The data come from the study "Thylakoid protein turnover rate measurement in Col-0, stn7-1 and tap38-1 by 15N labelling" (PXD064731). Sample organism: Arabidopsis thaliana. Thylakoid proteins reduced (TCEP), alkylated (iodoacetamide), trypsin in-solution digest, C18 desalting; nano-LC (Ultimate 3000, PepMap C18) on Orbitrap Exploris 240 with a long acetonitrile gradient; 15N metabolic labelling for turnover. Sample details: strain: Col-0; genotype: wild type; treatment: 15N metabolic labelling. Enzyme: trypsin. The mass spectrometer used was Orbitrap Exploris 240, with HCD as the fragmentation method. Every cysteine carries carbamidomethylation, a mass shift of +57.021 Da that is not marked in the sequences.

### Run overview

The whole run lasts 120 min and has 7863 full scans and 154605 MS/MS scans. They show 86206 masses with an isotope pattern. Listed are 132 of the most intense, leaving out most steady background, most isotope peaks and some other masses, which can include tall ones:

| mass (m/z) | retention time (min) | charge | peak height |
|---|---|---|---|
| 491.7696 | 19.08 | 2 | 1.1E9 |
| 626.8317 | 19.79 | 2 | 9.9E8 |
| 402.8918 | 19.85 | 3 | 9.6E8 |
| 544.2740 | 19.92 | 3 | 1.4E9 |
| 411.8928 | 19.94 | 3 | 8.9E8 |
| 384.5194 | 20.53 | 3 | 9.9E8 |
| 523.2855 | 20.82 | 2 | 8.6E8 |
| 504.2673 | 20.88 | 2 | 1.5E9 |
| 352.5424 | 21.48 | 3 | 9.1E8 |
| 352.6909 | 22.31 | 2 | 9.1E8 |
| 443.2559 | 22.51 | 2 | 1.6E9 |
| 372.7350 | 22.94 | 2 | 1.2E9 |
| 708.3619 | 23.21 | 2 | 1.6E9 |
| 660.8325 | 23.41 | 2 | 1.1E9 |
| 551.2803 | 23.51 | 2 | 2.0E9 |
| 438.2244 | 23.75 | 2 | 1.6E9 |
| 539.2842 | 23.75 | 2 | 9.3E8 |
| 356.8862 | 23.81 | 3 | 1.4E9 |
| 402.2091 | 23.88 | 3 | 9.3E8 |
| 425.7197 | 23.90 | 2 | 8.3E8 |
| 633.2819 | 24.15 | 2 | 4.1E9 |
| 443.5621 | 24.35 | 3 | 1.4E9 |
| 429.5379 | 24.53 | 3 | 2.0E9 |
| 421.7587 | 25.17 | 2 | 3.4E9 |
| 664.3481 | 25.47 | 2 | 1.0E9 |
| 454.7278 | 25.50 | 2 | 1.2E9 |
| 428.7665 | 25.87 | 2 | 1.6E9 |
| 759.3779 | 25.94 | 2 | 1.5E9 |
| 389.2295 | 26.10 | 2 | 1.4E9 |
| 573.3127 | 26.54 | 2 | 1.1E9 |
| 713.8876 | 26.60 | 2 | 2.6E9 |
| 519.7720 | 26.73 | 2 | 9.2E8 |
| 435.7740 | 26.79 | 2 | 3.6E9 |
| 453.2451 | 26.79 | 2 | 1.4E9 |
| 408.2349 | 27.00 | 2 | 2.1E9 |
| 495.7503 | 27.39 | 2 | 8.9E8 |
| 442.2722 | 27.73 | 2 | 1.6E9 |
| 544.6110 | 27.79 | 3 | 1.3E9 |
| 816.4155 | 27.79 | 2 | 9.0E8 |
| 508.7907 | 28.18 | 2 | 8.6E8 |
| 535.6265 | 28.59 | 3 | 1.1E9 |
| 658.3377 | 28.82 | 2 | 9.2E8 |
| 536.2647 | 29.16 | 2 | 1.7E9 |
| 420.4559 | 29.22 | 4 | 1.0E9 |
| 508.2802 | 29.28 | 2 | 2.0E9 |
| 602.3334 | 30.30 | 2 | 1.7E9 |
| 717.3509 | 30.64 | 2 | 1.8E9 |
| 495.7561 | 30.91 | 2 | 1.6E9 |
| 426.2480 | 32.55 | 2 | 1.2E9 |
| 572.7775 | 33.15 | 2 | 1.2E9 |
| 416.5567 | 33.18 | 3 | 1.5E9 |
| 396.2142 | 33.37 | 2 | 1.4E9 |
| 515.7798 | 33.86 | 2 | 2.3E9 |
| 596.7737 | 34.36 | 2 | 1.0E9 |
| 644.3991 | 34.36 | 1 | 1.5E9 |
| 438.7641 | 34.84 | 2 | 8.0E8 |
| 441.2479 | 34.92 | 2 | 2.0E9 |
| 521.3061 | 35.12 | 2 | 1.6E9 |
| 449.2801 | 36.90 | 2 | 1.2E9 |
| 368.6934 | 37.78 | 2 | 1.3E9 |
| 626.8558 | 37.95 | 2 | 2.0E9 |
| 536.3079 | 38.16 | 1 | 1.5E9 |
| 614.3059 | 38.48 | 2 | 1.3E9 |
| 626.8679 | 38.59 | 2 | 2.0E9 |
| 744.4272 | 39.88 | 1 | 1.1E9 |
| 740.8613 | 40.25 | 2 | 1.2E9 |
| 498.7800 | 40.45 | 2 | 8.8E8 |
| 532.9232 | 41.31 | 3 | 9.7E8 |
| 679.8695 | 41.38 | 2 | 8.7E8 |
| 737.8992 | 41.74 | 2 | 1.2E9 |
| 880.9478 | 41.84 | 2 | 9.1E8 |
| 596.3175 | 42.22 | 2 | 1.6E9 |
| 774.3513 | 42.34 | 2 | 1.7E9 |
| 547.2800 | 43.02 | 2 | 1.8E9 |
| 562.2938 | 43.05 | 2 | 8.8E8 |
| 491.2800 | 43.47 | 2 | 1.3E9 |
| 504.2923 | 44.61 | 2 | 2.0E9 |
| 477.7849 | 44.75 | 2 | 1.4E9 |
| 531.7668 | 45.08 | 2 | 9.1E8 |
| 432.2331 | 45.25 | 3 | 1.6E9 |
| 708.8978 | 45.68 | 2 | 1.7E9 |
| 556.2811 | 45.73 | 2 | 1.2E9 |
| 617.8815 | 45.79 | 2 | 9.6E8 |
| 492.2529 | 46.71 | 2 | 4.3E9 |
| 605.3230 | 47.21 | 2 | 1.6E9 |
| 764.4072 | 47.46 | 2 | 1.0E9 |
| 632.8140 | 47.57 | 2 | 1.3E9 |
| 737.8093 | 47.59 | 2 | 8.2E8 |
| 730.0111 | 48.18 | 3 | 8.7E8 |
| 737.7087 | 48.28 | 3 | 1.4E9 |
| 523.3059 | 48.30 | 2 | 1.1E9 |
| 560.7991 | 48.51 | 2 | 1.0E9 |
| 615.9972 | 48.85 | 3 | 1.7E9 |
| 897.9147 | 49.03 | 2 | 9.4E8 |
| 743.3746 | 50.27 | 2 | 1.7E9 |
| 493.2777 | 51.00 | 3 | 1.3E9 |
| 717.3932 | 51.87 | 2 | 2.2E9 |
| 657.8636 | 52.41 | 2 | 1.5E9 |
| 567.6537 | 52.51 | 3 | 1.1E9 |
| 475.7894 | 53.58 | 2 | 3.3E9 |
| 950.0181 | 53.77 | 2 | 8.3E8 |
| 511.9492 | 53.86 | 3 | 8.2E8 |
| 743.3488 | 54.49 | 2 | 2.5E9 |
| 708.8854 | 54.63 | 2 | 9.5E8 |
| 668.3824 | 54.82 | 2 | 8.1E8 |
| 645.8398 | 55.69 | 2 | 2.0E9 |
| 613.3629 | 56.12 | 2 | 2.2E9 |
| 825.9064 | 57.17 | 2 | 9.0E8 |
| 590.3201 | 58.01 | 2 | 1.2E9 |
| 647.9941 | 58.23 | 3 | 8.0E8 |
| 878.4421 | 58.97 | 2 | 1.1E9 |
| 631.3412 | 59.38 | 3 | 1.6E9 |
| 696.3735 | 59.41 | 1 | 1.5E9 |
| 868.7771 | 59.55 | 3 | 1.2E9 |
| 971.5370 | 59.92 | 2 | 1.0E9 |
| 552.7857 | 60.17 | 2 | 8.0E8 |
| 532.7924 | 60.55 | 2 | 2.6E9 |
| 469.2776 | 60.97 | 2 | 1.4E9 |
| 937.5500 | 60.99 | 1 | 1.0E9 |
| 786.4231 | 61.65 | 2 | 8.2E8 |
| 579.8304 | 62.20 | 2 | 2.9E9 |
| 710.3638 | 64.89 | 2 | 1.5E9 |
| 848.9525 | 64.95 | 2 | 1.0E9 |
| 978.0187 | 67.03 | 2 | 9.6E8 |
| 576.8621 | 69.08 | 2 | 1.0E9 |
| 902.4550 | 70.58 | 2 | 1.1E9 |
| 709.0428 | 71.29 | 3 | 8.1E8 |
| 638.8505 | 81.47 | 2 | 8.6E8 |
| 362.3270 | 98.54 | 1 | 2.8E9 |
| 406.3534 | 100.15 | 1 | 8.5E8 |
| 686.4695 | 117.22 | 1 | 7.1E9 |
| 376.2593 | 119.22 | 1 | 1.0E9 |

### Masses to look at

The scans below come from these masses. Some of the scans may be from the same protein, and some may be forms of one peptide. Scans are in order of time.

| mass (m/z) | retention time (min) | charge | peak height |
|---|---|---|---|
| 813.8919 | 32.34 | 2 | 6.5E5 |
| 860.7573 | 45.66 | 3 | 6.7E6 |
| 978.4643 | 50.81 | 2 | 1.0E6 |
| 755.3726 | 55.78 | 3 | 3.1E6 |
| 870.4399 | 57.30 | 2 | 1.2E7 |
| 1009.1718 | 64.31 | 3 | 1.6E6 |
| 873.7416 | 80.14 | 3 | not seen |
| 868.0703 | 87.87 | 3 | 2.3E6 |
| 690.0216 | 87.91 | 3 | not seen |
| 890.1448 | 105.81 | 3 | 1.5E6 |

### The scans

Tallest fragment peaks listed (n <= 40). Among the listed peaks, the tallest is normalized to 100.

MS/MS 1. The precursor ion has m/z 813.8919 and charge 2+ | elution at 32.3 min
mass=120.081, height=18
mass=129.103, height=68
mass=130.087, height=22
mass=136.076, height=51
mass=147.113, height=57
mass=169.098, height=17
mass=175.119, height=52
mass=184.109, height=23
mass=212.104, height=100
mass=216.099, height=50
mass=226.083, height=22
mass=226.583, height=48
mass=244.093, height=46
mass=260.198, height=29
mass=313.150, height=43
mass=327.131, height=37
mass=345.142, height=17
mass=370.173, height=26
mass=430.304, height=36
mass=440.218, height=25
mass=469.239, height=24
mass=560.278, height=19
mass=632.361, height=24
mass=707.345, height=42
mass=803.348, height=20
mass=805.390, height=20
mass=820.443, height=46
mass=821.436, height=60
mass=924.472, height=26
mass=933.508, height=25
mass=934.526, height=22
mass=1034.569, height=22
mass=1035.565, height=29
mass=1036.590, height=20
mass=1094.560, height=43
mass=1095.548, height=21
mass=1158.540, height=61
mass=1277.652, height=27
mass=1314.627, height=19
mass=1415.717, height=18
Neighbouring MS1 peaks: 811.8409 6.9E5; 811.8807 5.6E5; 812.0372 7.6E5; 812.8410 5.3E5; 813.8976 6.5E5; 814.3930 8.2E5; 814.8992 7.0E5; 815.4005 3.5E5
Top candidate: PNTGVSM[Oxidation]YESDGIIK (confident)
Ion assignments:
| m/z | ion |
|---|---|
| 212.104 | b2 |
| 129.103 | y1-H2O |
| 1158.540 | y10 |
| 147.113 | y1 |
| 136.076 | immonium Y |
| 216.099 | NT internal |
| 313.150 | b3 |
| 430.304 | y4 |
| 260.198 | y2 |
| 370.173 | b4 |
| 924.472 | y8 |
| 469.239 | b5 |
| 632.361 | y6 |
| 184.109 | a2 |
| 130.087 | y1-NH3 |
| 1314.627 | y12 |

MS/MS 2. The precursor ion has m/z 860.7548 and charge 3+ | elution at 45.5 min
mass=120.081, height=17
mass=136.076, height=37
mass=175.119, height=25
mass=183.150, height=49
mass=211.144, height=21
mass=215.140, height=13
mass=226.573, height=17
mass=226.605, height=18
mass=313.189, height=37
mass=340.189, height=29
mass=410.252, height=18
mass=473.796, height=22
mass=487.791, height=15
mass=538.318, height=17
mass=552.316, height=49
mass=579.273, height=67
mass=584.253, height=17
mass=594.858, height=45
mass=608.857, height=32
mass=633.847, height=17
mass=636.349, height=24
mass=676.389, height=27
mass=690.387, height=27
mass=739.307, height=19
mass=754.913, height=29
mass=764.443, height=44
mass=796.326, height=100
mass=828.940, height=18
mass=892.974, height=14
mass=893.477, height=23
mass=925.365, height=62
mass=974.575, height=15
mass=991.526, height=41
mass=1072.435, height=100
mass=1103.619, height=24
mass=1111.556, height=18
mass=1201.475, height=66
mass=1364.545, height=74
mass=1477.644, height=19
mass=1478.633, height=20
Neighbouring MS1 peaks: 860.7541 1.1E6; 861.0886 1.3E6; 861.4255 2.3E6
Top candidate: VGPRPEKPIEIYEFEGCPFCR (confident)
Ion assignments:
| m/z | ion |
|---|---|
| 1072.435 | y8 |
| 796.326 | y6 |
| 1364.545 | y10 |
| 579.273 | y4 |
| 1201.475 | y9 |
| 925.365 | y7 |
| 183.150 | PI-CO internal |
| 552.316 | b10++ |
| 764.443 | b7 |
| 136.076 | immonium Y |
| 608.857 | b11++ |
| 754.913 | b13++ |
| 340.189 | PIE internal |
| 690.387 | b12++ |
| 175.119 | y1 |
| 1103.619 | b10 |
| 636.349 | b6 |
| 893.477 | b15++ 13C |
| 211.144 | PI internal |
| 739.307 | y5 |
| 1477.644 | y11 |
| 410.252 | b4 |
| 120.081 | immonium F |
| 974.575 | b9 |
| 487.791 | b9++ |
| 892.974 | b15++ |

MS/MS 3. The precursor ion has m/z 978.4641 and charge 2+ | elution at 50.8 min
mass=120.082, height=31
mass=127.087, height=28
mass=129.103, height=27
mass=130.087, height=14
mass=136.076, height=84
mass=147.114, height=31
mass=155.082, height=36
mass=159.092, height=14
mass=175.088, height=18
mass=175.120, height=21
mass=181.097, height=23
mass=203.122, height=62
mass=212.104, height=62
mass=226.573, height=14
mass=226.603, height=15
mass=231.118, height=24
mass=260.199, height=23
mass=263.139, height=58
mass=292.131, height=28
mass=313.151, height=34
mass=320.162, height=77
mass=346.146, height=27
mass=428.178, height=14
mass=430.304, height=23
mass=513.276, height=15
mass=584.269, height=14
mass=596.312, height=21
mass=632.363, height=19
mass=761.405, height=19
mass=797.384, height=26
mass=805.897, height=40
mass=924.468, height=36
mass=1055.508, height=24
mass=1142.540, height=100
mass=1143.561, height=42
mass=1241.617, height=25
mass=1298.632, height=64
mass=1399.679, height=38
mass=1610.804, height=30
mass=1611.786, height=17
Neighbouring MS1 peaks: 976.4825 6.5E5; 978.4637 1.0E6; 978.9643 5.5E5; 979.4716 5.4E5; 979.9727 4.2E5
Relative to scan 1, the neutral mass is about 329.14 Da heavier. Shared peaks include that scan's y1, y2, y4, y6 and y8.
Top candidate: MVDPNTGVSMYESDGIIK (confident)
Ion assignments:
| m/z | ion |
|---|---|
| 1142.540 | y10 |
| 136.076 | immonium Y |
| 1298.632 | y12 |
| 212.104 | PN internal |
| 203.122 | a2 |
| 805.897 | y15++ |
| 1399.679 | y13 |
| 924.468 | y8 |
| 313.151 | PNT internal |
| 147.114 | y1 |
| 1610.804 | y15 |
| 129.103 | y1-H2O |
| 346.146 | b3 |
| 797.384 | y15-NH3++ |
| 1241.617 | y11 |
| 231.118 | b2 |
| 1055.508 | y9 |
| 430.304 | y4 |
| 260.199 | y2 |
| 761.405 | y7 |
| 632.363 | y6 |
| 428.178 | DPNT internal |
| 130.087 | y1-NH3 |

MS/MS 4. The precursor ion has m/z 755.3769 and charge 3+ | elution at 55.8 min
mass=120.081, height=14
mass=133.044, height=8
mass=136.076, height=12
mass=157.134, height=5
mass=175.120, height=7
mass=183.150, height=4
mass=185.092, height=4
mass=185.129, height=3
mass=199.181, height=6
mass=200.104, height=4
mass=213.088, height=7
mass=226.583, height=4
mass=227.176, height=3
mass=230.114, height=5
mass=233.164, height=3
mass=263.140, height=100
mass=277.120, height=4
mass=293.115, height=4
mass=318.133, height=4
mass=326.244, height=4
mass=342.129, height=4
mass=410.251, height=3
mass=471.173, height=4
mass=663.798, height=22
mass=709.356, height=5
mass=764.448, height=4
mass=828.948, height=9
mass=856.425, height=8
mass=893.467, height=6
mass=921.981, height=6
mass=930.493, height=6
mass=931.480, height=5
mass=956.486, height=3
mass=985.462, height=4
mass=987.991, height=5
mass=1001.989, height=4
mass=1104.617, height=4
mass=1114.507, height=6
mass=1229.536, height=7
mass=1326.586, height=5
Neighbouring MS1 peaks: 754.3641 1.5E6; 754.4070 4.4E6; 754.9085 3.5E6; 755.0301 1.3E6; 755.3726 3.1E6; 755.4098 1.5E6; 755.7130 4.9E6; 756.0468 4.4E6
Compared with scan 2, this peptide measures about 316.13 Da lighter. The peaks in common include that scan's b4 and b7. Moved by the same mass: scan 2's y4 to 263.140 (y2 here).
Top candidate: VGPRPEKPIEIYEFEGCPF (possible)
Ion assignments:
| m/z | ion |
|---|---|
| 263.140 | y2 |
| 120.081 | immonium F |
| 136.076 | immonium Y |
| 133.044 | immonium C(cam) |
| 277.120 | EF internal |
| 293.115 | YE internal |
| 764.448 | b7 |
| 410.251 | b4 |

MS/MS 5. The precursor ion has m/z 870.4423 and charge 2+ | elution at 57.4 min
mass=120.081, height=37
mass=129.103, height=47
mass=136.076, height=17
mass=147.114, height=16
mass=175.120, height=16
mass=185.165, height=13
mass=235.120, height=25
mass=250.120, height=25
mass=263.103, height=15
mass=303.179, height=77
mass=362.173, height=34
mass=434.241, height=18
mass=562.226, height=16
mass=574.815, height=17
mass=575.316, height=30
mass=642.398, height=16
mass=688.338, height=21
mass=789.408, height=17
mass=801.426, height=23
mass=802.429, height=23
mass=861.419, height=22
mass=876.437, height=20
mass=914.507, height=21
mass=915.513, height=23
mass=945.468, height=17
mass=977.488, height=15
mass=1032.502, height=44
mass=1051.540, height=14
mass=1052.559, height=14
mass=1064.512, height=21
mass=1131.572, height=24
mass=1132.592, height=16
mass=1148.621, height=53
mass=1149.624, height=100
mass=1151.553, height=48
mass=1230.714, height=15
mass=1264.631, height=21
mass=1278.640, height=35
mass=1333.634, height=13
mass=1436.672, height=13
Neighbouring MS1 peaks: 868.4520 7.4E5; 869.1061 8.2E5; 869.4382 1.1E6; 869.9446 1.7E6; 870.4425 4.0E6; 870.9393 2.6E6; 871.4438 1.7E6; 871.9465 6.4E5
Top candidate: FGTGVFVSGYSASFVSK (probable)
Ion assignments:
| m/z | ion |
|---|---|
| 129.103 | y1-H2O |
| 1032.502 | y10 |
| 120.081 | immonium F |
| 1278.640 | y12 |
| 1131.572 | y11 |
| 945.468 | y9 |
| 136.076 | immonium Y |
| 147.114 | y1 |

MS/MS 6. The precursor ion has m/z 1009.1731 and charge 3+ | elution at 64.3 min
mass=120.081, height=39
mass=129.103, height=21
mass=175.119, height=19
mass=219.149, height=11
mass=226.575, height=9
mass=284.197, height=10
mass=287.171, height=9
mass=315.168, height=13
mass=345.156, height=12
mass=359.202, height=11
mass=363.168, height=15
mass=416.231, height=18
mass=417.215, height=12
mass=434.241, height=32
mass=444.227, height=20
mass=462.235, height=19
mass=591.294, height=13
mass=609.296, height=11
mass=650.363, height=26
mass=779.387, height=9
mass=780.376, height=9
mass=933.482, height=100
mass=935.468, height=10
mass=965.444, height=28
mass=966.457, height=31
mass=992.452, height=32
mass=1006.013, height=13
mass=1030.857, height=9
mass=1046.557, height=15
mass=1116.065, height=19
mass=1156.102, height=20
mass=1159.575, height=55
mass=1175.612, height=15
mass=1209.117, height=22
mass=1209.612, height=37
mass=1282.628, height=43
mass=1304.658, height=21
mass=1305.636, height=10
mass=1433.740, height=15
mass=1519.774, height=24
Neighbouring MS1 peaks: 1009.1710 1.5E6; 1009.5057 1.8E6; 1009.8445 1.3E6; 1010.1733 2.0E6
Top candidate: FGTGVFVSGYSASFVSKEEIPADQYALR (probable)
Ion assignments:
| m/z | ion |
|---|---|
| 933.482 | y8 |
| 1159.575 | y21++ |
| 1282.628 | y23++ |
| 120.081 | immonium F |
| 1209.612 | y22++ 13C |
| 434.241 | a5 |
| 650.363 | y5 |
| 1519.774 | y13 |
| 1209.117 | y22++ |
| 1304.658 | y11 |
| 444.227 | b5-H2O |
| 175.119 | y1 |
| 462.235 | b5 |
| 1116.065 | y20++ |
| 1046.557 | y9 |
| 1175.612 | y10 |
| 363.168 | b4 |
| 315.168 | GTGV internal |
| 1006.013 | y18++ |
| 591.294 | b6-H2O |
| 345.156 | b4-H2O |
| 609.296 | b6 |

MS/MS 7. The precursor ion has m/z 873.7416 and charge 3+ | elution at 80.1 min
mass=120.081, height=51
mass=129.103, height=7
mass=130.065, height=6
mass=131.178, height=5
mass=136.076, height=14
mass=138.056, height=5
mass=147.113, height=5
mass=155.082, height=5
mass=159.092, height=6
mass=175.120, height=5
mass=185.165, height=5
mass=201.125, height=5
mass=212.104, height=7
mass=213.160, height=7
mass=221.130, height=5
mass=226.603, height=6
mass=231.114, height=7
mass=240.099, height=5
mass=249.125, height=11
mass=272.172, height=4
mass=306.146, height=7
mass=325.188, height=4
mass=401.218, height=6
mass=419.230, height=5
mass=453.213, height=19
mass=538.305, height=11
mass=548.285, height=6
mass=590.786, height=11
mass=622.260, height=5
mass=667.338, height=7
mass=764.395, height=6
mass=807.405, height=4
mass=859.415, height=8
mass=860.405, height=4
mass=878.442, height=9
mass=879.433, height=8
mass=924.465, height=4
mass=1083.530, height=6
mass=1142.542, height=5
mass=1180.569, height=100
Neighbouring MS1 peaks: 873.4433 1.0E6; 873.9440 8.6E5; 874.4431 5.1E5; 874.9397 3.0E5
Against scan 3, the neutral mass is about 663.29 Da heavier. Shared peaks include that scan's y1, y8 and y10.
Top candidate: QQFPYMVDPNTGVSMYESDGIIK (possible)
Ion assignments:
| m/z | ion |
|---|---|
| 120.081 | immonium F |
| 136.076 | immonium Y |
| 129.103 | y1-H2O |
| 240.099 | b2-NH3 |
| 147.113 | y1 |
| 1142.542 | y10 |
| 924.465 | y8 |

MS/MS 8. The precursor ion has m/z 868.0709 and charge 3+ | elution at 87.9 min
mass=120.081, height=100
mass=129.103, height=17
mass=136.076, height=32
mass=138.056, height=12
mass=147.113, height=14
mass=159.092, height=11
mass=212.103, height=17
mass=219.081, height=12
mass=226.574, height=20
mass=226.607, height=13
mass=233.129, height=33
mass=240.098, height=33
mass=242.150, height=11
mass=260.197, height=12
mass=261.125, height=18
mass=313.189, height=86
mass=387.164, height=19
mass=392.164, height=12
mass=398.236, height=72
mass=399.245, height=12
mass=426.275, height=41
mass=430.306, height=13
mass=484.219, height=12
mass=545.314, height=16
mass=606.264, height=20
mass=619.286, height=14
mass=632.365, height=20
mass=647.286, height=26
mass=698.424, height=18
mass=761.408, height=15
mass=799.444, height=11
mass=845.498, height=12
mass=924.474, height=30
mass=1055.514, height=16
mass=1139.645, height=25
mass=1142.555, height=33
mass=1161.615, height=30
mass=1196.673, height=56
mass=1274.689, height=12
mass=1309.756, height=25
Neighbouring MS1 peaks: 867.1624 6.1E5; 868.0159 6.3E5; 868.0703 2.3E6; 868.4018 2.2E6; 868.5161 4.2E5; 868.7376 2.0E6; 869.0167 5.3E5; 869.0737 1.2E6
Compared with scan 3, this peptide measures about 646.28 Da heavier. Recurring here: that scan's y1, y2, y4, y6, y7, y8, y9 and y10.
Top candidate: [Gln->pyro-Glu]-QQFPYMVDPNTGVSMYESDGIIK (confident)
Ion assignments:
| m/z | ion |
|---|---|
| 120.081 | immonium F |
| 1142.555 | y10 |
| 240.098 | b2 |
| 136.076 | immonium Y |
| 924.474 | y8 |
| 647.286 | b5 |
| 606.264 | PYMVD internal |
| 632.365 | y6 |
| 387.164 | b3 |
| 212.103 | a2 |
| 129.103 | y1-H2O |
| 1055.514 | y9 |
| 761.408 | y7 |
| 147.113 | y1 |
| 619.286 | a5 |
| 430.306 | y4 |
| 392.164 | PYM internal |
| 260.197 | y2 |
| 484.219 | b4 |

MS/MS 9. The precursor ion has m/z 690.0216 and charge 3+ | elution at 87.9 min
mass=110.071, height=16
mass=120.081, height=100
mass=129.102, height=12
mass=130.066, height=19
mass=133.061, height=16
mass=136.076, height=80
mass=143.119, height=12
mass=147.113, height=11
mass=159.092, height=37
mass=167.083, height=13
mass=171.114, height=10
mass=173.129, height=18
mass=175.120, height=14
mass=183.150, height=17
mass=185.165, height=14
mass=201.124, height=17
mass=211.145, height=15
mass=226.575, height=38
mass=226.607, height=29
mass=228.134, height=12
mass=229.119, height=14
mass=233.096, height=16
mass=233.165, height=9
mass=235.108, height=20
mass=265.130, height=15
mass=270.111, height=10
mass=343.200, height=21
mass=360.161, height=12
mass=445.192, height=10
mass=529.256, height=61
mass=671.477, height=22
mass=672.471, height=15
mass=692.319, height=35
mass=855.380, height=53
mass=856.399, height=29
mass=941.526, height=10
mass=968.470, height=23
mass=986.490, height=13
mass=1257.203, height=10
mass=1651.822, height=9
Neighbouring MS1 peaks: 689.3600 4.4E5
Top candidate: EMVAVLDLDILYYPCPR via the M+1 peak (probable)
Ion assignments:
| m/z | ion |
|---|---|
| 136.076 | immonium Y |
| 529.256 | y4 |
| 855.380 | y6 |
| 692.319 | y5 |
| 968.470 | y7 |
| 233.096 | a2 |
| 265.130 | y4++ |
| 175.120 | y1 |
| 986.490 | b9 |
| 360.161 | b3 |

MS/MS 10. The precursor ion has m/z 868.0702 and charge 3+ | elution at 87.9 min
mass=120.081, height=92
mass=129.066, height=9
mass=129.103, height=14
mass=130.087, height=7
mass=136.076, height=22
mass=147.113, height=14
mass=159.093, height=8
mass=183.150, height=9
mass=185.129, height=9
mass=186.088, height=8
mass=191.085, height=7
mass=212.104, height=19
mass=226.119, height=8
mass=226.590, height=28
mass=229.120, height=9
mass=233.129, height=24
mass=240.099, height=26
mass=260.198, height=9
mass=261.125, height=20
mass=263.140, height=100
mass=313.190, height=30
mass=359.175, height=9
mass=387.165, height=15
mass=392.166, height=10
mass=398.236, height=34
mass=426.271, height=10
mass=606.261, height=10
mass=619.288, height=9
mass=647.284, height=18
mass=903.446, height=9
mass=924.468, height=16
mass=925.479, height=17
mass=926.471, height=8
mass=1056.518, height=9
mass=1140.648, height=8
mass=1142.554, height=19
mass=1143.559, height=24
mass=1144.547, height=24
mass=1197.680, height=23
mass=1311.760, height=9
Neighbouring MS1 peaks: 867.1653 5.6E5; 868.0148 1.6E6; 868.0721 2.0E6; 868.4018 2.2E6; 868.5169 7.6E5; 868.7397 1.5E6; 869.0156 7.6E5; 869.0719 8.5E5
Same precursor as scan 8 and at about the same time. The peaks in common include that scan's b2, b3, b5, y1, y2, y8 and y10.
Top candidate: [Gln->pyro-Glu]-QQFPYMVDPNTGVSMYESDGIIK (probable)
Ion assignments:
| m/z | ion |
|---|---|
| 120.081 | immonium F |
| 240.099 | b2 |
| 1143.559 | y10 13C |
| 136.076 | immonium Y |
| 1142.554 | y10 |
| 212.104 | a2 |
| 647.284 | b5 |
| 925.479 | y8 13C |
| 924.468 | y8 |
| 387.165 | b3 |
| 147.113 | y1 |
| 129.103 | y1-H2O |
| 606.261 | PYMVD internal |
| 392.166 | PYM internal |
| 619.288 | a5 |
| 359.175 | a3 |
| 260.198 | y2 |
| 130.087 | y1-NH3 |

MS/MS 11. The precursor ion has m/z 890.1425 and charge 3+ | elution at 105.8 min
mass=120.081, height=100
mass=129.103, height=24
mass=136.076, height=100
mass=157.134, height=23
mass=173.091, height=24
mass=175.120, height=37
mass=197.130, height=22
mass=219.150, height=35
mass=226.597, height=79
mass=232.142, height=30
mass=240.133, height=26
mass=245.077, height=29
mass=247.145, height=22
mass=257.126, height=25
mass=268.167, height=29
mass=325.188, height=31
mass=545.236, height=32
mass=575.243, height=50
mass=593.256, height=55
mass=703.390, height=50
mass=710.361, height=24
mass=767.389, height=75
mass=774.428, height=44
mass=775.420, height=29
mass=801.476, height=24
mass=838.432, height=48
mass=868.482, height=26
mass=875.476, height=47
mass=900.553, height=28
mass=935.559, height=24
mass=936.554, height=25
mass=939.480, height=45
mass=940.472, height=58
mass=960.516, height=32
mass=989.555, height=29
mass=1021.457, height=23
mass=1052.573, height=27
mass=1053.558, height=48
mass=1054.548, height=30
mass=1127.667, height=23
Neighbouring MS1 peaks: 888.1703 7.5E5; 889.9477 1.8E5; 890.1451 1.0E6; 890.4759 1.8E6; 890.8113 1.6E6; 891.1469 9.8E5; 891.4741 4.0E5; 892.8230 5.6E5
Top candidate: YGDGTVPLSLSLGALTAITAGFAM[Oxidation]IGR (probable)
Ion assignments:
| m/z | ion |
|---|---|
| 136.076 | immonium Y |
| 120.081 | immonium F |
| 767.389 | y7 |
| 593.256 | b6 |
| 575.243 | b6-H2O |
| 703.390 | y7-CH4SO |
| 838.432 | y8 |
| 875.476 | y9-CH4SO |
| 939.480 | y9 |
| 774.428 | y8-CH4SO |
| 175.120 | y1 |
| 232.142 | y2 |
| 1052.573 | y10 |
| 710.361 | y6 |

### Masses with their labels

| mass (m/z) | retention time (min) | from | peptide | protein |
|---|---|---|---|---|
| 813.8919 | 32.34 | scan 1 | PNTGVSM[Oxidation]YESDGIIK | MED24.18 |
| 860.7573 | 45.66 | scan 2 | VGPRPEKPIEIYEFEGCPFCR | MED24.18 |
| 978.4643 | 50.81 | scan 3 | MVDPNTGVSMYESDGIIK | MED24.18 |
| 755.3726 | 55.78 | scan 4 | VGPRPEKPIEIYEFEGCPF (uncertain) | MED24.18, if the peptide is right |
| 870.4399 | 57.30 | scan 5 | FGTGVFVSGYSASFVSK | MED24.18 |
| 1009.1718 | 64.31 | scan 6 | FGTGVFVSGYSASFVSKEEIPADQYALR | MED24.18 |
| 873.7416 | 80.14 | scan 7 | QQFPYMVDPNTGVSMYESDGIIK (uncertain) | MED24.18, if the peptide is right |
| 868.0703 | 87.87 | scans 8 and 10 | [Gln->pyro-Glu]-QQFPYMVDPNTGVSMYESDGIIK | MED24.18 |
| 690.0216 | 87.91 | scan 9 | EMVAVLDLDILYYPCPR via the M+1 peak | MED24.18 |
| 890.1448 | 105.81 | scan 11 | YGDGTVPLSLSLGALTAITAGFAM[Oxidation]IGR | MED24.18 |

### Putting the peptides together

- Scans 1, 2, 3, 5, 6, 8, 9, 10 and 11: 8 peptides of Thioredoxin family protein (MED24.18, Q940I2). These scans cover residues 96-123, 135-155, 159-175, 191-213 and 219-245 of its 339 residues. Scans 4 and 7 may belong here too.